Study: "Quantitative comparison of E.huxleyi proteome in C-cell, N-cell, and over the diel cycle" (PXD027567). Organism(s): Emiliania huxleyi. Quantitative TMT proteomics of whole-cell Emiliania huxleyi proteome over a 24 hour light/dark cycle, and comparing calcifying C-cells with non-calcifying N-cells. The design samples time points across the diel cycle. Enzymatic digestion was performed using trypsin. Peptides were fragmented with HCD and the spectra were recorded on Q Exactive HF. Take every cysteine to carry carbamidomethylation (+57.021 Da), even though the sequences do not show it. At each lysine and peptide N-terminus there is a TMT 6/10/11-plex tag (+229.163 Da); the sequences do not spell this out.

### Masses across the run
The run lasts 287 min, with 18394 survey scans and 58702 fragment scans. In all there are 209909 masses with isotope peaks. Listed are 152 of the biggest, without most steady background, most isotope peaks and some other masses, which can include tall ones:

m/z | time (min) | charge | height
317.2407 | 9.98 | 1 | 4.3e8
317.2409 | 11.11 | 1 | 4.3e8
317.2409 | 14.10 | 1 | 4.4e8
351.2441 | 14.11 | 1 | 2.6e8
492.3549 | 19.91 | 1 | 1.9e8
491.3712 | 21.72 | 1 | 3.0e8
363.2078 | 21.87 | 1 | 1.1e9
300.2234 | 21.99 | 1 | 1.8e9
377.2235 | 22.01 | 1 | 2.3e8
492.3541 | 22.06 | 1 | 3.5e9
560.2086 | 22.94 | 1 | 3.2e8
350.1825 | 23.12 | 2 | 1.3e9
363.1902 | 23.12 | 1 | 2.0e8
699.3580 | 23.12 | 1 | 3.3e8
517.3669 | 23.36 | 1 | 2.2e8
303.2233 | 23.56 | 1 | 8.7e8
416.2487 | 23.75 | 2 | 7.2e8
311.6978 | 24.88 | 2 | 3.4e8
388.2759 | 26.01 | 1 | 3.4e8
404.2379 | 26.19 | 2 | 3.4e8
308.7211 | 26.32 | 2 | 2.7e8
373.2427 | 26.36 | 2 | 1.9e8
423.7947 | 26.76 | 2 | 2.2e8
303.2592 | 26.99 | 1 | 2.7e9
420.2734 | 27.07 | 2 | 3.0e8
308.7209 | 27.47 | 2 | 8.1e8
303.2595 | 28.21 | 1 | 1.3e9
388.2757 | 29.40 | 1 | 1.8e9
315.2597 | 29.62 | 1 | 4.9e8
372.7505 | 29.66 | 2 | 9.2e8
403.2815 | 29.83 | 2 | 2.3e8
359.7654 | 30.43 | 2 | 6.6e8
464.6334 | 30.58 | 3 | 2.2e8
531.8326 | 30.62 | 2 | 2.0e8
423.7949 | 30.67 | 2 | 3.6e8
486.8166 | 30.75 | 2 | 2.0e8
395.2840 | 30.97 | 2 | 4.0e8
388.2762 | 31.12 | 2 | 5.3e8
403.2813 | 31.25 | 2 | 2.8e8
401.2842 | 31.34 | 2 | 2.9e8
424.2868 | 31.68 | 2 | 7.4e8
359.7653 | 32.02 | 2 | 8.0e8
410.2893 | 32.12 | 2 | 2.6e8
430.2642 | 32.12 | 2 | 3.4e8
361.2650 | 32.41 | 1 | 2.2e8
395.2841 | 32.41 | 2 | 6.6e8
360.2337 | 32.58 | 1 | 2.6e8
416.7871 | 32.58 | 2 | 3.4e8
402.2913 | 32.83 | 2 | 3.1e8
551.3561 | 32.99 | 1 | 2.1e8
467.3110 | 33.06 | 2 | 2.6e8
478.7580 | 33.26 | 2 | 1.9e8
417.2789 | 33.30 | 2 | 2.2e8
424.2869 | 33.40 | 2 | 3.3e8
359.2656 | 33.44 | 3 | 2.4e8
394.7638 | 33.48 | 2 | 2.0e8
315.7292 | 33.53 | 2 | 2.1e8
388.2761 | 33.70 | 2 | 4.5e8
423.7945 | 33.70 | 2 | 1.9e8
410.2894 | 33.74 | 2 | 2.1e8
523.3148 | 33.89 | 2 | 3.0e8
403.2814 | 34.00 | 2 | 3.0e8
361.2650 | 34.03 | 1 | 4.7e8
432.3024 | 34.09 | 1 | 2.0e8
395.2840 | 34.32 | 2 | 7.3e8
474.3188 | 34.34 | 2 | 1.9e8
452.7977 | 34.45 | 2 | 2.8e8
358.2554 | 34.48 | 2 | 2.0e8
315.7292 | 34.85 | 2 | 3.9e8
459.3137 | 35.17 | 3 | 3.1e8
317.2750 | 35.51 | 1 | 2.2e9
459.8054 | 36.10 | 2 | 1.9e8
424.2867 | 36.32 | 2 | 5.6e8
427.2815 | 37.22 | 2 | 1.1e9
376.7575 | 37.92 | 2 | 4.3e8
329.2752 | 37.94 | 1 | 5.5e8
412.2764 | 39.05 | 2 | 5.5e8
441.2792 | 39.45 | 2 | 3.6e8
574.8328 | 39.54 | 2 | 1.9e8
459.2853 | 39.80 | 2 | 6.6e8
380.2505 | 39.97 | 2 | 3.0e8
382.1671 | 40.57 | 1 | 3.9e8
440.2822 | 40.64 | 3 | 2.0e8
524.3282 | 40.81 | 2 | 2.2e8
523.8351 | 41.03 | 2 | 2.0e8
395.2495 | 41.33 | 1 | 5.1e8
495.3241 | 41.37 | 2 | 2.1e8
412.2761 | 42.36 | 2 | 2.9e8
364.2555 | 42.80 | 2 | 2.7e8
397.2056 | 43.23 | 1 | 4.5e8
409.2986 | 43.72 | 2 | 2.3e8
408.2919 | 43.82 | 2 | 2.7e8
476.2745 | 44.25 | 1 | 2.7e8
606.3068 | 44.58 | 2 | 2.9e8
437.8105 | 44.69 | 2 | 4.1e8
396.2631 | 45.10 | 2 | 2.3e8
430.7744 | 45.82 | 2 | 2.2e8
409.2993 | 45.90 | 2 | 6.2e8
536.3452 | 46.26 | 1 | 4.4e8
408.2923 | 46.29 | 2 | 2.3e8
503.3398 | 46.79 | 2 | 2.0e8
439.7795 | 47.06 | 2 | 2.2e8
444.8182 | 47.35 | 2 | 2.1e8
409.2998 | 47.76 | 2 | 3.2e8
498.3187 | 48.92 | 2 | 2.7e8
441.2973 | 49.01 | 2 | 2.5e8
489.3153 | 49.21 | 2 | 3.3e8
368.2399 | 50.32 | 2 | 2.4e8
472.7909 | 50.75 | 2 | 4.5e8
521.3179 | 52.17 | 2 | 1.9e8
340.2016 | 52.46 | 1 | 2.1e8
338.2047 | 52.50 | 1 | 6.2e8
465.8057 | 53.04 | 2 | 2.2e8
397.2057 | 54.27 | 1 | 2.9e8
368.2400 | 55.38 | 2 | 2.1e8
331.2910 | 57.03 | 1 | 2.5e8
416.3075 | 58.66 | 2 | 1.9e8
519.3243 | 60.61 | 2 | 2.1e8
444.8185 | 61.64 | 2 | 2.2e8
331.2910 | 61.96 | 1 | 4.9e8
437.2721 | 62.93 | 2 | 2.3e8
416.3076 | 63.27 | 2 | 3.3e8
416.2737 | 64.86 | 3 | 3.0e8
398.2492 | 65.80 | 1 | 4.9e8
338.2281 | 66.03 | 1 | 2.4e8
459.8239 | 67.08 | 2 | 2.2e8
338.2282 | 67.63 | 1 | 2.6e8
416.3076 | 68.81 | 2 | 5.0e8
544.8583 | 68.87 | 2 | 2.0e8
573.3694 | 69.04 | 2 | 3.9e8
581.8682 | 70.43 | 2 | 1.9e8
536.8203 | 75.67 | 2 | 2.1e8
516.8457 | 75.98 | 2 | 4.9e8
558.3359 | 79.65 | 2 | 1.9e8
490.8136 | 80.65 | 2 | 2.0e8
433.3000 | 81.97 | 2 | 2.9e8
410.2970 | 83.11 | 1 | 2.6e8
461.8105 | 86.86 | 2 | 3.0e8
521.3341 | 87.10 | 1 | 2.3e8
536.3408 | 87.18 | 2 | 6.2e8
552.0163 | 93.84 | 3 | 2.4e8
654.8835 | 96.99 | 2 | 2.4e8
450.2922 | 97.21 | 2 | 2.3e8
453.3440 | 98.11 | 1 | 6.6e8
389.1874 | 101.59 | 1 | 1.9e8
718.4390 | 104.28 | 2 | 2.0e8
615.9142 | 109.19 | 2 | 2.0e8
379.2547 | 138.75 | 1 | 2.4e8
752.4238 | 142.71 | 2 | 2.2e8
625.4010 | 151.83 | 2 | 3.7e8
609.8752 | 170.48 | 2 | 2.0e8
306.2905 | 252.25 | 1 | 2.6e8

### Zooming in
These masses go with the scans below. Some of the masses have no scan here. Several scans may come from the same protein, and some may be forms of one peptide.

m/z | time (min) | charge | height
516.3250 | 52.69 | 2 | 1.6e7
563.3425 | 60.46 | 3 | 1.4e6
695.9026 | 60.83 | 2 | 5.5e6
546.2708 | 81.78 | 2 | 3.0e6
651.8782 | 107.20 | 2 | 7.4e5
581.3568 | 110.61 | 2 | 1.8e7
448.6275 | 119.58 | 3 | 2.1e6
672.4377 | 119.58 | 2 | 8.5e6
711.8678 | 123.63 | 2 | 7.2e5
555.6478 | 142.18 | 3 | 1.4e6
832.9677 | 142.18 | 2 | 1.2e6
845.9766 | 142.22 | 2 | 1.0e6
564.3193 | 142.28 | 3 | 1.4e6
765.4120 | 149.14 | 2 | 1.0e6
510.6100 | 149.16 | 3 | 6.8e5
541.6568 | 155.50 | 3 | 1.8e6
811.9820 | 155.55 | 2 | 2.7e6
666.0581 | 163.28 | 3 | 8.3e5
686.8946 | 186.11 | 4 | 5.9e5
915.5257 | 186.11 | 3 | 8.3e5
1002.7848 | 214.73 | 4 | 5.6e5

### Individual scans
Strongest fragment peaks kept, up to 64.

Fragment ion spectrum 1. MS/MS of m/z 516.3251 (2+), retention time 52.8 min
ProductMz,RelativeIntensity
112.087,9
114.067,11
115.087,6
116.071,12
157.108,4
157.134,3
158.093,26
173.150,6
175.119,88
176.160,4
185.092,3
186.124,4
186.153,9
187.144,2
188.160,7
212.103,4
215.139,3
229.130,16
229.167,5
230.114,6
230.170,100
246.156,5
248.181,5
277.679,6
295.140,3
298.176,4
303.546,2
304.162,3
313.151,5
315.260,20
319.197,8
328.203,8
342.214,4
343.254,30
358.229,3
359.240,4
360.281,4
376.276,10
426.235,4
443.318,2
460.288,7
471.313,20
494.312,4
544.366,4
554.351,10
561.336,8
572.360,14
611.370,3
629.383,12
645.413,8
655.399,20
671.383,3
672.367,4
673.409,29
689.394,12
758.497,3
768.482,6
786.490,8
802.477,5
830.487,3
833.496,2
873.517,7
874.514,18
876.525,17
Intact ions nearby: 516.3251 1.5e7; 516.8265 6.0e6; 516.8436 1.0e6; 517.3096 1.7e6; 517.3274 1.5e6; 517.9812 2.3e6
Fragment ions: 175.119 [y1], 246.156 [y2], 359.240 [y3], 460.288 [y4], 561.336 [y5], 689.394 [y6], 343.254 [b1], 471.313 [b2], 572.360 [b3], 673.409 [b4], 786.490 [b5], 157.108 [y1-H2O], 158.093 [y1-NH3], 229.130 [y2-NH3], 342.214 [y3-NH3], 671.383 [y6-H2O], 672.367 [y6-NH3], 554.351 [b3-H2O], 655.399 [b4-H2O], 768.482 [b5-H2O], 315.260 [a1], 443.318 [a2], 544.366 [a3], 645.413 [a4], 758.497 [a5], 187.144 [internal-TL-CO], 212.103 [internal-QT-H2O], 215.139 [internal-TL], 230.114 [internal-QT], 112.087 [imm(R-NH3)], 230.170 [whole tag]
Assignment: IQTTLAR
Est. probability: 0.99
Source protein: 50S ribosomal protein L17 (EMIHUDRAFT_416208, R1E3Z6)

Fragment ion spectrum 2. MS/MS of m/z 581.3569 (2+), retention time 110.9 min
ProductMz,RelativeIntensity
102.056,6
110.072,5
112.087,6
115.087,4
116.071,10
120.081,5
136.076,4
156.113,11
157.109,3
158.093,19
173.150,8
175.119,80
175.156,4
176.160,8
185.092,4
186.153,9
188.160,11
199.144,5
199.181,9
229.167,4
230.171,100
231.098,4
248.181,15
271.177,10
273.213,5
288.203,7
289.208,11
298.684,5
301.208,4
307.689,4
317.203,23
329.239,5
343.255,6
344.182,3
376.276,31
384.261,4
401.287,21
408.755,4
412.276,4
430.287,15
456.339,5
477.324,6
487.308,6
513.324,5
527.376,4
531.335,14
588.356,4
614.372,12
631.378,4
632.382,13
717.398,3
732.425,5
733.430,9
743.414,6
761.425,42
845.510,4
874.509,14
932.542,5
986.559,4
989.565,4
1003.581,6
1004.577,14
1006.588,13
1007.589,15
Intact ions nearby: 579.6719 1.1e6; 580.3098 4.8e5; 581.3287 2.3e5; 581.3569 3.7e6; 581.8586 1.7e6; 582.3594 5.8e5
Fragment ions: 175.119 [y1], 288.203 [y2], 401.287 [y3], 631.378 [y5], 732.425 [y6], 845.510 [y7], 317.203 [b1], 430.287 [b2], 531.335 [b3], 632.382 [b4], 761.425 [b5], 874.509 [b6], 157.109 [y1-H2O], 158.093 [y1-NH3], 271.177 [y2-NH3], 384.261 [y3-NH3], 412.276 [b2-H2O], 513.324 [b3-H2O], 614.372 [b4-H2O], 743.414 [b5-H2O], 289.208 [a1], 733.430 [a5], 231.098 [internal-TE], 344.182 [internal-TEL], 102.056 [imm(E)], 112.087 [imm(R-NH3)], 230.171 [whole tag]
Assignment: SLTTELIR
Est. probability: 0.99
Source protein: 50S ribosomal protein L17 (EMIHUDRAFT_416208, R1E3Z6)

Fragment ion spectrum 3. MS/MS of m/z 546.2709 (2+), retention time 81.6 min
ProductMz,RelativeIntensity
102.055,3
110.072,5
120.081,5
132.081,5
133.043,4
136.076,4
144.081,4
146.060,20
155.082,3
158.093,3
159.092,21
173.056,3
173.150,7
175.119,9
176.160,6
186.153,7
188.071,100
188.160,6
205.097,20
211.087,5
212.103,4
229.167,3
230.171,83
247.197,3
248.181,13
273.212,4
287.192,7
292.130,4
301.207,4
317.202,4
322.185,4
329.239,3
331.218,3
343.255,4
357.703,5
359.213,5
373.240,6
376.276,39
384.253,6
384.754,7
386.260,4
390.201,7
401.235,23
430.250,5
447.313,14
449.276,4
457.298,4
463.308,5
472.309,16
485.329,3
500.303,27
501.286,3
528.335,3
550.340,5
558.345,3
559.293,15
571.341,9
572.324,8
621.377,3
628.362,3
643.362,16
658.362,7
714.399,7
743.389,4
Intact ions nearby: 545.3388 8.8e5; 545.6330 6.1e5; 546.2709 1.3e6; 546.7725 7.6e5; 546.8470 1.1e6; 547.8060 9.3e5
Fragment ions: 205.097 [y1], 292.130 [y2], 287.192 [b1], 401.235 [b2], 500.303 [b3], 571.341 [b4], 628.362 [b5], 743.389 [b6], 373.240 [a2], 472.309 [a3], 159.092 [imm(W)], 230.171 [whole tag]
Assignment: GNVAGDGSW
Est. probability: 0.99
Source protein: Proteasome subunit beta (EHUX00137_LOCUS709, A0A6S9XP14)

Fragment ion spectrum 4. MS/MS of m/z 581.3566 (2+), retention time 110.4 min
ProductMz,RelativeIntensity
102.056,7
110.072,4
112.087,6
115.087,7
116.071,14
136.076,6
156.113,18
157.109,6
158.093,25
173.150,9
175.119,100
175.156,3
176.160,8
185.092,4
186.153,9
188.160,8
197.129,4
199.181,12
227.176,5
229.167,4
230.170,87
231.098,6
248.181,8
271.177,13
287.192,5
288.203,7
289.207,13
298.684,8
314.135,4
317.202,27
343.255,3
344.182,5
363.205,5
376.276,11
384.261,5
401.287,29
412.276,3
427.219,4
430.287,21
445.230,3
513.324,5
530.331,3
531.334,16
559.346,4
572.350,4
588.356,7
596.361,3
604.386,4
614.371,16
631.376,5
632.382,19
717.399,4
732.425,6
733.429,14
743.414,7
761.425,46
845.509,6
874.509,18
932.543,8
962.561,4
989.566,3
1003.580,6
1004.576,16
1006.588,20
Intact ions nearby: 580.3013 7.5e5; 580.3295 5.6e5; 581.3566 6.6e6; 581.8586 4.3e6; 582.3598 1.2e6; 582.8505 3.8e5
Same precursor as scan 2. Shared peaks include scan 2's b5, b6, y1, y2, y3, y5, y6 and y7.
Fragment ions: 175.119 [y1], 288.203 [y2], 401.287 [y3], 530.331 [y4], 631.376 [y5], 732.425 [y6], 845.509 [y7], 317.202 [b1], 430.287 [b2], 531.334 [b3], 632.382 [b4], 761.425 [b5], 874.509 [b6], 157.109 [y1-H2O], 158.093 [y1-NH3], 271.177 [y2-NH3], 384.261 [y3-NH3], 412.276 [b2-H2O], 513.324 [b3-H2O], 614.371 [b4-H2O], 743.414 [b5-H2O], 289.207 [a1], 604.386 [a4], 733.429 [a5], 572.350 [p-H2O^2], 199.181 [internal-LI-CO], 227.176 [internal-LI], 231.098 [internal-TE], 344.182 [internal-TEL], 445.230 [internal-LTTE], 102.056 [imm(E)], 112.087 [imm(R-NH3)], 230.170 [whole tag]
Assignment: SLTTELIR
Est. probability: 0.99
Source protein: 50S ribosomal protein L17 (EMIHUDRAFT_416208, R1E3Z6)

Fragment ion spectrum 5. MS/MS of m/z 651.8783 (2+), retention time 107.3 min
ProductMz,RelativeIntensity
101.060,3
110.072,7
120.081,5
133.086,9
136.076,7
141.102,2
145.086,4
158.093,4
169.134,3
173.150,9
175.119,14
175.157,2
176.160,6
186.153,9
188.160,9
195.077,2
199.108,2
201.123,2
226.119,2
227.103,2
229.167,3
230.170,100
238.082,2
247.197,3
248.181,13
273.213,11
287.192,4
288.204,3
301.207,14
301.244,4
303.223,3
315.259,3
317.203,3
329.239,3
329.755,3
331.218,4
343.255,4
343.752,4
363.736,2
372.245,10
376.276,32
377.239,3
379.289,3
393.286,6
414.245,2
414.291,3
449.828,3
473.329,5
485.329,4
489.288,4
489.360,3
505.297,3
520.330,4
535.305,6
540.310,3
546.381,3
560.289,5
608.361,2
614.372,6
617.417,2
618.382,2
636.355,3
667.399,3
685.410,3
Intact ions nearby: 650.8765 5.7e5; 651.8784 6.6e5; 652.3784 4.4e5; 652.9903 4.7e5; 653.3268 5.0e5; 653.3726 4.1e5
Fragment ions: 376.276 [y1], 520.330 [y3], 667.399 [y4], 331.218 [b1], 489.288 [b3], 636.355 [b4], 303.223 [a1], 608.361 [a4], 120.081 [imm(F)], 230.170 [whole tag]
Assignment: TTGFFGSK
Est. probability: 0.65
Source protein: PH domain-containing protein (EMIHUDRAFT_465365, R1BIW7), if the peptide is right

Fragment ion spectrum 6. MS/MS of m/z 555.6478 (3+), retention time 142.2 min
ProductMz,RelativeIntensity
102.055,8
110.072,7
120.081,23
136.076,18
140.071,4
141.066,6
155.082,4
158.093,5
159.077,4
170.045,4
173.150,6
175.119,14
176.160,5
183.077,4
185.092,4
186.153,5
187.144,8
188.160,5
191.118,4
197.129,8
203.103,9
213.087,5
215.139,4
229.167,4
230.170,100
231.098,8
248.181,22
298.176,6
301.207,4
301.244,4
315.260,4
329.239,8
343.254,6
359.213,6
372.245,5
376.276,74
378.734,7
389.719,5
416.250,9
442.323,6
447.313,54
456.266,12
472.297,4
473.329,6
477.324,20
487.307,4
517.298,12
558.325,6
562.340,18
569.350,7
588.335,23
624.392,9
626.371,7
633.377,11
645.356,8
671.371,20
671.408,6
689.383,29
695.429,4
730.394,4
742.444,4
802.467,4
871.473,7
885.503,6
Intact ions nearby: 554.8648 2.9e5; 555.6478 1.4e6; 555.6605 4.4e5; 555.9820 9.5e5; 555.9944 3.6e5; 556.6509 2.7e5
Fragment ions: 376.276 [y1], 447.313 [y2], 562.340 [y3], 633.377 [y4], 416.250 [b1], 517.298 [b2], 588.335 [b3], 689.383 [b4], 802.467 [b5], 671.371 [b4-H2O], 885.503 [b6-H2O], 102.055 [imm(E)], 230.170 [whole tag]
Assignment: WTATLTEADAK
Est. probability: 0.99
Source protein: Proteasome subunit beta (EHUX00137_LOCUS709, A0A6S9XP14)
Probable co-eluting peptide: PEIGSTGVAFTK (3+, m/z 555.66): 456.266 [b2], 477.324 [y2], 569.350 [b3], 624.392 [y3], 626.371 [b4], 695.429 [y4], 871.473 [b7]

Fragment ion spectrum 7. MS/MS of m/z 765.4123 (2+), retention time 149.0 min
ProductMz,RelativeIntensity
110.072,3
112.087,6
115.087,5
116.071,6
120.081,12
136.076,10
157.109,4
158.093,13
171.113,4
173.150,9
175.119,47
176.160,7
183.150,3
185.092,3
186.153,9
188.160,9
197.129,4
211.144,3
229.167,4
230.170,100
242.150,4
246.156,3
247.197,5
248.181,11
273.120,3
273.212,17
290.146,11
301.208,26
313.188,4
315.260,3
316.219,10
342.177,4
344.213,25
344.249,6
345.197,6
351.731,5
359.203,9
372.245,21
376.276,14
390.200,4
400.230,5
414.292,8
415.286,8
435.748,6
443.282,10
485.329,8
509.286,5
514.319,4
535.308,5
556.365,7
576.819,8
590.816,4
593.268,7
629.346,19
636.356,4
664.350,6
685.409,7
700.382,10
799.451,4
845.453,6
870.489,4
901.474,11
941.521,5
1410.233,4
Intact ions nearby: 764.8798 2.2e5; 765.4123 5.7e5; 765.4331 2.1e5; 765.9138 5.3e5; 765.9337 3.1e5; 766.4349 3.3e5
Fragment ions: 175.119 [y1], 290.146 [y2], 901.474 [y9], 344.213 [b1], 443.282 [b2], 514.319 [b3], 629.346 [b4], 700.382 [b5], 799.451 [b6], 870.489 [b7], 941.521 [b8], 157.109 [y1-H2O], 158.093 [y1-NH3], 273.120 [y2-NH3], 316.219 [a1], 415.286 [a2], 242.150 [internal-AVA], 313.188 [internal-AVAA], 112.087 [imm(R-NH3)], 230.170 [whole tag]
Assignment: NVADAVAAVAEDR
Est. probability: 0.99
Source protein: Uncharacterized protein (EMIHUDRAFT_370488, R1C1U2)

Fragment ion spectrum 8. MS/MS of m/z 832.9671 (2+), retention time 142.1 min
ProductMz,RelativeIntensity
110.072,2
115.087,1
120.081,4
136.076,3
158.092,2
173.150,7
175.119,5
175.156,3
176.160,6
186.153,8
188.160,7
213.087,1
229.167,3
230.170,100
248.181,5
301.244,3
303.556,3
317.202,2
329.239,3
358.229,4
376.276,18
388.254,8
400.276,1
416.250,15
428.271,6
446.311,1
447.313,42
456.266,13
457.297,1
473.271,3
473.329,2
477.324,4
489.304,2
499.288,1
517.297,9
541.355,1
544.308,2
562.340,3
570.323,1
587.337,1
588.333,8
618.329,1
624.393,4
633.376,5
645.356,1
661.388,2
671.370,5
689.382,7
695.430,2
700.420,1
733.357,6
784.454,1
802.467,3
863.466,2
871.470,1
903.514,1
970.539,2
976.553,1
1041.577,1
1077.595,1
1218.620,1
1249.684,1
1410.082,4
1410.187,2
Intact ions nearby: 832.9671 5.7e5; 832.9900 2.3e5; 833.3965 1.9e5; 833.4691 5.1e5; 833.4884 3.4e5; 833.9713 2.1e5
Same neutral mass as scan 6, at another charge and at about the same time. Recurring here: scan 6's b2, b3, b4, b5, y1, y2, y3 and y4.
Fragment ions: 376.276 [y1], 447.313 [y2], 562.340 [y3], 633.376 [y4], 863.466 [y6], 976.553 [y7], 1077.595 [y8], 1249.684 [y10], 416.250 [b1], 517.297 [b2], 588.333 [b3], 689.382 [b4], 802.467 [b5], 903.514 [b6], 1218.620 [b9], 499.288 [b2-H2O], 570.323 [b3-H2O], 671.370 [b4-H2O], 784.454 [b5-H2O], 388.254 [a1], 489.304 [a2], 661.388 [a4], 230.170 [whole tag]
Assignment: WTATLTEADAK
Est. probability: 0.99
Source protein: Proteasome subunit beta (EHUX00137_LOCUS709, A0A6S9XP14)
Probable co-eluting peptide: PEIGSTGVAFTK (2+, m/z 832.99): 456.266 [b2], 477.324 [y2], 624.393 [y3], 695.430 [y4], 871.470 [b7], 970.539 [b8], 1041.577 [b9]

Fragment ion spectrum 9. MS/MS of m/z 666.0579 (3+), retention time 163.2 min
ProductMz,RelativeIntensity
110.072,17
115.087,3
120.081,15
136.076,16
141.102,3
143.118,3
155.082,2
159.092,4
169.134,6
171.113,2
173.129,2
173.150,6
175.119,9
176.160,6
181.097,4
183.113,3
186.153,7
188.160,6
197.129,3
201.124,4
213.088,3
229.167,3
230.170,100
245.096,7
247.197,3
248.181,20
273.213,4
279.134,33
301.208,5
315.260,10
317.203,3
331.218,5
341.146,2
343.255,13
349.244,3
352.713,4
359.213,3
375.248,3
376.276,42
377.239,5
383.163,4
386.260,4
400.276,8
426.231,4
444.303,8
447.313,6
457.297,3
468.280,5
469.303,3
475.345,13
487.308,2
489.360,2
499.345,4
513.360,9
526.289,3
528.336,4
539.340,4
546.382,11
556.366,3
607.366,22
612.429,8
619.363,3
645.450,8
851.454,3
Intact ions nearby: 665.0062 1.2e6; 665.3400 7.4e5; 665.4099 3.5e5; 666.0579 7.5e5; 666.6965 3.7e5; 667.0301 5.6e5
Fragment ions: 376.276 [y1], 475.345 [y2], 546.382 [y3], 645.450 [y4], 331.218 [b1], 444.303 [b2], 607.366 [b3], 851.454 [b5], 136.076 [imm(Y)], 230.170 [whole tag]
Assignment: TLYPM(ox)VTGGSVVAVK
Est. probability: 0.99
Source protein: Proteasome subunit beta (EHUX00137_LOCUS709, A0A6S9XP14)

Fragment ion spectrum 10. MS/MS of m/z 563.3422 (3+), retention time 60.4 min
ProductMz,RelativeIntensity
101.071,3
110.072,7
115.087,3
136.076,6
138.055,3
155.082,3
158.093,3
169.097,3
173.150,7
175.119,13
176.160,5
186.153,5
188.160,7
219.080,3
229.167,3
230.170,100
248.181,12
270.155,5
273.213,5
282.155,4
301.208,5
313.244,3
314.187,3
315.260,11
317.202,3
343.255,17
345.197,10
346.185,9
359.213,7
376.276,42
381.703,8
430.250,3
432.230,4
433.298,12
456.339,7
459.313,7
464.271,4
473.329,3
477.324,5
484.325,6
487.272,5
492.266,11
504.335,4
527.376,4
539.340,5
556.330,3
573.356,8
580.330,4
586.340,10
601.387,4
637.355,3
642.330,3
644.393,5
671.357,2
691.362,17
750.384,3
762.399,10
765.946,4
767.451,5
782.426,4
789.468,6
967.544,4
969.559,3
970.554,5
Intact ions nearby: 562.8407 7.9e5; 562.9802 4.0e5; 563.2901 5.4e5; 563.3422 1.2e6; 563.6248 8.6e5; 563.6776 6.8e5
Fragment ions: 376.276 [y1], 477.324 [y2], 789.468 [y6], 343.255 [b1], 456.339 [b2], 527.376 [b3], 459.313 [y2-H2O], 315.260 [a1], 230.170 [whole tag]
Assignment: LLASERPGSATK
Est. probability: 0.99
Source protein: Acid phosphatase (EHUX00137_LOCUS5352, A0A6V2M9H8)

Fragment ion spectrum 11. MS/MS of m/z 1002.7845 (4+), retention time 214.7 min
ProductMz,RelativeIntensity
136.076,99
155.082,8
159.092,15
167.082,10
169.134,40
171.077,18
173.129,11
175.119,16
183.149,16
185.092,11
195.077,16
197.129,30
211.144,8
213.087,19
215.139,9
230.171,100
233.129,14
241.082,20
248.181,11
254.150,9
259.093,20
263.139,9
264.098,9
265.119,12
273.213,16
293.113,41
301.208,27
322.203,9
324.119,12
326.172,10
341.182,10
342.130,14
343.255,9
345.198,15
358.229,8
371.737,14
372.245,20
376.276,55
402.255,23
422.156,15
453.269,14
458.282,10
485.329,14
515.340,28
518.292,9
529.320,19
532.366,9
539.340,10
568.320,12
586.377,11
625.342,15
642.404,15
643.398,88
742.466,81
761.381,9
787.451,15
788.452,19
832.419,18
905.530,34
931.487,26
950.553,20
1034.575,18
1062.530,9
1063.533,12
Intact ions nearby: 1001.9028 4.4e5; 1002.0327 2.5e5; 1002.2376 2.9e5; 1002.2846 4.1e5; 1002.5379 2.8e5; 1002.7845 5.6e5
Fragment ions: nothing assigned
Assignment: unidentified

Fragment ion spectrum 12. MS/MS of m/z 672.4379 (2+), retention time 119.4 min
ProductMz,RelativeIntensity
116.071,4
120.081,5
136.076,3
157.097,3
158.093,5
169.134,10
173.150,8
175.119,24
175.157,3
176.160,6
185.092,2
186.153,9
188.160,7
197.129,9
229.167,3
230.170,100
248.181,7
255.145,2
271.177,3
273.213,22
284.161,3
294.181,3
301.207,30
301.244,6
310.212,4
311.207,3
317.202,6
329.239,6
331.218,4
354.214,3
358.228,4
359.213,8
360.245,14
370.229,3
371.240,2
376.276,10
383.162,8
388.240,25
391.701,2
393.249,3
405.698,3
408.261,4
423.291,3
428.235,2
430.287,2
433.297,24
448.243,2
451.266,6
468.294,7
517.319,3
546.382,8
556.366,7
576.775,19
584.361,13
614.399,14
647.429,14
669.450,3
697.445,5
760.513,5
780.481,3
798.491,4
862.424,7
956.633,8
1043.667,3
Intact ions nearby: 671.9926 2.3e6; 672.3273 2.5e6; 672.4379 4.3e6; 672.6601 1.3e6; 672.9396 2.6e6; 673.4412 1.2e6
Fragment ions: 376.276 [y1], 433.297 [y2], 546.382 [y3], 647.429 [y4], 760.513 [y5], 956.633 [y7], 1043.667 [y8], 301.207 [b1], 388.240 [b2], 584.361 [b4], 697.445 [b5], 798.491 [b6], 370.229 [b2-H2O], 780.481 [b6-H2O], 273.213 [a1], 360.245 [a2], 556.366 [a4], 669.450 [a5], 284.161 [internal-SPV], 310.212 [internal-PVI], 230.170 [whole tag]
Assignment: ASPVITIGK
Est. probability: 0.99
Source protein: Proteasome subunit beta (EHUX00137_LOCUS709, A0A6S9XP14)

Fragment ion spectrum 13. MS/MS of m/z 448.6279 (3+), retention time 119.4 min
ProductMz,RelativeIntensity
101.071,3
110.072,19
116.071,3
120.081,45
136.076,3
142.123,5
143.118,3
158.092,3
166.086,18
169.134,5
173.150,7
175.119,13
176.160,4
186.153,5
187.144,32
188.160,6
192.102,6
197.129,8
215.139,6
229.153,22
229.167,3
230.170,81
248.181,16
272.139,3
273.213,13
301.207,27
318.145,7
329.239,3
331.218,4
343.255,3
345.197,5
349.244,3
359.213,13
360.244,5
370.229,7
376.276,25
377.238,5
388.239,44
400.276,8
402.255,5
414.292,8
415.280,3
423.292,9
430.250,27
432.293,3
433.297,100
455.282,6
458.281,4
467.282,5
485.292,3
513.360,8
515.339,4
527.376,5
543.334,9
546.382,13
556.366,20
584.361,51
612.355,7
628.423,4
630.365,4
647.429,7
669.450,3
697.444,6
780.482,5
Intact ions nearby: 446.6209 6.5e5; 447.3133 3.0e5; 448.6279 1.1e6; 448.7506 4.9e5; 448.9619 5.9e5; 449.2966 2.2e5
Same neutral mass as scan 12, in a different charge state and at about the same time. Shared peaks include scan 12's b1, b2, b4, b5, y1, y2, y3 and y4.
Fragment ions: 376.276 [y1], 433.297 [y2], 546.382 [y3], 647.429 [y4], 301.207 [b1], 388.239 [b2], 485.292 [b3], 584.361 [b4], 697.444 [b5], 370.229 [b2-H2O], 467.282 [b3-H2O], 780.482 [b6-H2O], 273.213 [a1], 360.244 [a2], 556.366 [a4], 669.450 [a5], 230.170 [whole tag]
Assignment: ASPVITIGK
Est. probability: 0.99
Source protein: Proteasome subunit beta (EHUX00137_LOCUS709, A0A6S9XP14)

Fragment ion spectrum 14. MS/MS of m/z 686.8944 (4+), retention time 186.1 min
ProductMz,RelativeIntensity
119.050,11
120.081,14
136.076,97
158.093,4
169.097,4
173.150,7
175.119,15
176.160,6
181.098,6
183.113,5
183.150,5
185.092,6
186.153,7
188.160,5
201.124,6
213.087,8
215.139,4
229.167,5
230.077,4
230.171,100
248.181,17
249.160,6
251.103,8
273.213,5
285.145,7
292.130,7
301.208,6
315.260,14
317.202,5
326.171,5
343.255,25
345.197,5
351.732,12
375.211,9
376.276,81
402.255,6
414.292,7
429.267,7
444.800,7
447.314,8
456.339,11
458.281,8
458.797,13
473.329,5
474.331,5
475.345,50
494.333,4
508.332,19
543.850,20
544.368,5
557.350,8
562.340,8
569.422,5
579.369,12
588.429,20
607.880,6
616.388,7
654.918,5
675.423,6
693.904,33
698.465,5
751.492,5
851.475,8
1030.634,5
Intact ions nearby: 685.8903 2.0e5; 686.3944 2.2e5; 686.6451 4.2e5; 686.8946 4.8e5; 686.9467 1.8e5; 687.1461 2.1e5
Fragment ions: 376.276 [y1], 475.345 [y2], 588.429 [y3], 751.492 [y4], 351.732 [b2^2], 402.255 [b3^2], 458.797 [b4^2], 508.332 [b5^2], 543.850 [b6^2], 579.369 [b7^2], 607.880 [b8^2], 693.904 [b10^2], 851.475 [b13^2], 183.113 [internal-LS-H2O], 201.124 [internal-LS], 215.139 [internal-TL], 230.077 [internal-GGD], 292.130 [internal-YQ], 136.076 [imm(Y)], 230.171 [whole tag]
Assignment: KDTLVAAGGDLSDYQYIVK via the M+1 peak
Est. probability: 0.99
Source protein: Proteasome subunit beta (EHUX00137_LOCUS709, A0A6S9XP14)

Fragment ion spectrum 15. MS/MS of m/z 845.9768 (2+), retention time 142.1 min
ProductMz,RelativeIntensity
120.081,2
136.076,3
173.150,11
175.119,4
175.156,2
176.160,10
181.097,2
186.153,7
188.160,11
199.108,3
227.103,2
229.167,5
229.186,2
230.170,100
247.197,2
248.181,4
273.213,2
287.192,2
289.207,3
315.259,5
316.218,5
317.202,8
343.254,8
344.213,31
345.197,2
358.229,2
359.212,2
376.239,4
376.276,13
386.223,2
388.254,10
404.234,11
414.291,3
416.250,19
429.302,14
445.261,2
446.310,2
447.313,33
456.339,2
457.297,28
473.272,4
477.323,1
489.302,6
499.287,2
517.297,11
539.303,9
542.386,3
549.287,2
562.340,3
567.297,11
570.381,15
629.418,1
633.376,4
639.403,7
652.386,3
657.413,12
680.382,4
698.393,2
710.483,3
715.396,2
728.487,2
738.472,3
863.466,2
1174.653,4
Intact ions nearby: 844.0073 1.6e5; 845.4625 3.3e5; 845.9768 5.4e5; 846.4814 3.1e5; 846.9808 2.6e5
Fragment ions: 376.276 [y1], 447.313 [y2], 562.340 [y3], 633.376 [y4], 863.466 [y6], 539.303 [y8^2], 1174.653 [y9], 416.250 [b1], 517.297 [b2], 715.396 [b4], 429.302 [y2-H2O], 499.287 [b2-H2O], 388.254 [a1], 489.302 [a2], 230.170 [whole tag]
Assignment: WTPTLTEADAK
Est. probability: 0.99
Source protein: a variant or close relative of Proteasome subunit beta (EHUX00137_LOCUS709, A0A6S9XP14)

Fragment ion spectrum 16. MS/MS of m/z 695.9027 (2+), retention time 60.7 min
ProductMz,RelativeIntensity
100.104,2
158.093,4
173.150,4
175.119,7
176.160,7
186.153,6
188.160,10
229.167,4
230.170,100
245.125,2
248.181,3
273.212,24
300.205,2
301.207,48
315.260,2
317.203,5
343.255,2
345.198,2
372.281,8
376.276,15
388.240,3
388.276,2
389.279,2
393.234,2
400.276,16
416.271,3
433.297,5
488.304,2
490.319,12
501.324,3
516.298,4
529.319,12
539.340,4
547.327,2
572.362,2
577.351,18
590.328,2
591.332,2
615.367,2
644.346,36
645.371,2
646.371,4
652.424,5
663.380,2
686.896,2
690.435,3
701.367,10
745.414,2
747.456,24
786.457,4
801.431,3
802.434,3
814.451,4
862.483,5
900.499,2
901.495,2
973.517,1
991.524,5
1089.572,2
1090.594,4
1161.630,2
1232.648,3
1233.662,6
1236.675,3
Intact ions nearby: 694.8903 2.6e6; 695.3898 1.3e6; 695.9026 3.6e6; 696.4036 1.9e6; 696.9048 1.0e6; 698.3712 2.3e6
Fragment ions: 376.276 [y1], 433.297 [y2], 862.483 [y7], 991.524 [y8], 1090.594 [y9], 301.207 [b1], 400.276 [b2], 529.319 [b3], 416.271 [y2-NH3], 973.517 [y8-H2O], 273.212 [a1], 372.281 [a2], 501.324 [a3], 686.896 [p-H2O^2], 230.170 [whole tag]
Assignment: AVEASSPSGK
Est. probability: 0.70
Source protein: DNA-(apurinic or apyrimidinic site) lyase (EMIHUDRAFT_99001, R1F9F5), if the peptide is right

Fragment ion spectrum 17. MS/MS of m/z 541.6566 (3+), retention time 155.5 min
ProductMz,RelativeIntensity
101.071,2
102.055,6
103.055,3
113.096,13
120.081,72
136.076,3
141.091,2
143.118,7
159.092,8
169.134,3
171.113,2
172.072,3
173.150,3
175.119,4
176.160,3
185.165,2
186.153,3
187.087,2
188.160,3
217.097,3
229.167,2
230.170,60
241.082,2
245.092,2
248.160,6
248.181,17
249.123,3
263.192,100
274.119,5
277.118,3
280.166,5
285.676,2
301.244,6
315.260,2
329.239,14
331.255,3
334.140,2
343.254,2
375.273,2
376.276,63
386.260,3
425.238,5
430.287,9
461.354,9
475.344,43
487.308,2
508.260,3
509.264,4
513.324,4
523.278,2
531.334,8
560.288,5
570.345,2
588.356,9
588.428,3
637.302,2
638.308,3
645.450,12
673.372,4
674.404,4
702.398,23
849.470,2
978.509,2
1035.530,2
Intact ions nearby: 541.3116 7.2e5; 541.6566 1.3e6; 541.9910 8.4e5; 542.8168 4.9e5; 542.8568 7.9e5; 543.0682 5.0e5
Fragment ions: 376.276 [y1], 475.344 [y2], 588.428 [y3], 645.450 [y4], 329.239 [b1], 430.287 [b2], 531.334 [b3], 588.356 [b4], 702.398 [b5], 849.470 [b6], 978.509 [b7], 1035.530 [b8], 513.324 [b3-H2O], 570.345 [b4-H2O], 301.244 [a1], 674.404 [a5], 143.118 [internal-GL-CO], 171.113 [internal-GL], 172.072 [internal-GN], 249.123 [internal-FE-CO], 277.118 [internal-FE], 334.140 [internal-FEG], 102.055 [imm(E)], 120.081 [imm(F)], 230.170 [whole tag]
Assignment: VTTGNFEGLVK
Est. probability: 0.99
Source protein: Uncharacterized protein (EMIHUDRAFT_455416, R1FHB1)

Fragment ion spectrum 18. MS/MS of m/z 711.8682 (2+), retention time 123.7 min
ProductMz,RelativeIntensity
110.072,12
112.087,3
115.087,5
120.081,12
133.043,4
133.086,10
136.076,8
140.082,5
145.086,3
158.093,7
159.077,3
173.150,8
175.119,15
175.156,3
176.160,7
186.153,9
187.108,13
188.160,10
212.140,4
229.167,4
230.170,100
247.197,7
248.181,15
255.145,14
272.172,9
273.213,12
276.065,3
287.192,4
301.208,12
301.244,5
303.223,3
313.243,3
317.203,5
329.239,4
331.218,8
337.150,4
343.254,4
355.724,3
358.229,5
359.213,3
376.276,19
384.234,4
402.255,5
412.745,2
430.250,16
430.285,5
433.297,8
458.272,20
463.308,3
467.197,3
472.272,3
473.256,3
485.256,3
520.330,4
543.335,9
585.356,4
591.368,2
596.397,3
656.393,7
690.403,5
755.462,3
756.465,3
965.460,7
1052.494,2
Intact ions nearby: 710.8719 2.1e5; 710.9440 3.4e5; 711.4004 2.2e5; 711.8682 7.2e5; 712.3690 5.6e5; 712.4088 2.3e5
Fragment ions: 175.119 [y1], 272.172 [y2], 458.272 [y4], 301.208 [b1], 430.250 [b2], 543.335 [b3], 690.403 [b4], 965.460 [b6], 1052.494 [b7], 158.093 [y1-NH3], 255.145 [y2-NH3], 273.213 [a1], 402.255 [a2], 112.087 [imm(R-NH3)], 120.081 [imm(F)], 133.043 [imm(C(cam))], 230.170 [whole tag]
Assignment: AELFCDSVPR
Est. probability: 0.99
Source protein: Cyclophilin type peptidyl-prolyl cis-trans isomerase (EMIHUDRAFT_205479, R1EIE6)

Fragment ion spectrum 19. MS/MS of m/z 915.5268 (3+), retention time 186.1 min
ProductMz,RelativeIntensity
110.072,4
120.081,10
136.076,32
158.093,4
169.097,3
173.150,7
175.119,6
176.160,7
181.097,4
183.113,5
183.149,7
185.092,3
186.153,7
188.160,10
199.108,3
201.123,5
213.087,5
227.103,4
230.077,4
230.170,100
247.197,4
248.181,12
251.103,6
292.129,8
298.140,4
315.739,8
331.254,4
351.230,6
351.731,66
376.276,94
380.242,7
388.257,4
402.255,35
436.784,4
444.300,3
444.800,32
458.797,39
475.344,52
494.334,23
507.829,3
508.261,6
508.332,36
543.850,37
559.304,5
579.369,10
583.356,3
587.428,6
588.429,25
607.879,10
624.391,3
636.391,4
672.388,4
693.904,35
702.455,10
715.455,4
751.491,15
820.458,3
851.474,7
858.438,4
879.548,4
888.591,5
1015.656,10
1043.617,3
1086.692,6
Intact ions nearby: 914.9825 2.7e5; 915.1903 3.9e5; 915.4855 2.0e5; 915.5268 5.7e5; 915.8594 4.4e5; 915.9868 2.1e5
Fragment ions: 376.276 [y1], 475.344 [y2], 588.429 [y3], 751.491 [y4], 879.548 [y5], 587.428 [b1], 702.455 [b2], 351.731 [b2^2], 402.255 [b3^2], 458.797 [b4^2], 1015.656 [b5], 508.332 [b5^2], 1086.692 [b6], 543.850 [b6^2], 579.369 [b7^2], 607.879 [b8^2], 636.391 [b9^2], 693.904 [b10^2], 851.474 [b13^2], 183.113 [internal-LS-H2O], 201.123 [internal-LS], 230.077 [internal-GGD], 292.129 [internal-YQ], 136.076 [imm(Y)], 230.170 [whole tag]
Assignment: KDTLVAAGGDLSDYQYIVK via the M+1 peak
Est. probability: 0.99
Source protein: Proteasome subunit beta (EHUX00137_LOCUS709, A0A6S9XP14)

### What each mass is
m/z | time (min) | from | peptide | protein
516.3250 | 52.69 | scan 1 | IQTTLAR | 50S ribosomal protein L17 (R1E3Z6)
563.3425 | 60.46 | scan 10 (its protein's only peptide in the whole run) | LLASERPGSATK | Acid phosphatase (A0A6V2M9H8) (rests on one peptide)
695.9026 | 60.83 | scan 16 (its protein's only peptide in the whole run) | AVEASSPSGK (uncertain) | DNA-(apurinic or apyrimidinic site) lyase (R1F9F5), if the peptide is right (rests on one peptide)
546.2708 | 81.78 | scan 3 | GNVAGDGSW | Proteasome subunit beta (A0A6S9XP14)
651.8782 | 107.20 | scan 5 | TTGFFGSK (uncertain) | PH domain-containing protein (R1BIW7), if the peptide is right
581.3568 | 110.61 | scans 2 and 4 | SLTTELIR | 50S ribosomal protein L17 (R1E3Z6)
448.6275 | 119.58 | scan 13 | ASPVITIGK | Proteasome subunit beta (A0A6S9XP14)
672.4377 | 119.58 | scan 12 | ASPVITIGK | Proteasome subunit beta (A0A6S9XP14)
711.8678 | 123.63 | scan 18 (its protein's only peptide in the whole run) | AELFCDSVPR | Cyclophilin type peptidyl-prolyl cis-trans isomerase (R1EIE6) (rests on one peptide)
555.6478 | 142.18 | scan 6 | WTATLTEADAK | Proteasome subunit beta (A0A6S9XP14)
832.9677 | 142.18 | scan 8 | WTATLTEADAK | Proteasome subunit beta (A0A6S9XP14)
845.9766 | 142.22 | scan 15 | WTPTLTEADAK | a variant or close relative of Proteasome subunit beta (A0A6S9XP14)
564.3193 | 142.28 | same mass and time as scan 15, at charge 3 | WTPTLTEADAK | a variant or close relative of Proteasome subunit beta (A0A6S9XP14)
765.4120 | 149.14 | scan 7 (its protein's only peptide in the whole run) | NVADAVAAVAEDR | Uncharacterized protein (R1C1U2) (rests on one peptide)
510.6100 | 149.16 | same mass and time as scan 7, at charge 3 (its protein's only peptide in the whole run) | NVADAVAAVAEDR | Uncharacterized protein (R1C1U2) (rests on one peptide)
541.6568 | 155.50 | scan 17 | VTTGNFEGLVK | Uncharacterized protein (R1FHB1)
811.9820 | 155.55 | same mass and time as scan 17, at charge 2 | VTTGNFEGLVK | Uncharacterized protein (R1FHB1)
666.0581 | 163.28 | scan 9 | TLYPM(ox)VTGGSVVAVK | Proteasome subunit beta (A0A6S9XP14)
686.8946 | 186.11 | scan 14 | KDTLVAAGGDLSDYQYIVK via the M+1 peak | Proteasome subunit beta (A0A6S9XP14)
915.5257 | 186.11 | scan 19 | KDTLVAAGGDLSDYQYIVK via the M+1 peak | Proteasome subunit beta (A0A6S9XP14)
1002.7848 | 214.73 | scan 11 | unknown | -

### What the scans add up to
- Scans 1, 2 and 4: 2 peptides of 50S ribosomal protein L17 (EMIHUDRAFT_416208, R1E3Z6). These scans cover residues 60-67 and 71-77 of its 149 residues.
- Scans 3, 6, 8, 9, 12, 13, 14, 15 and 19: 6 peptides of Proteasome subunit beta (EHUX00137_LOCUS709, A0A6S9XP14) or of its close relatives.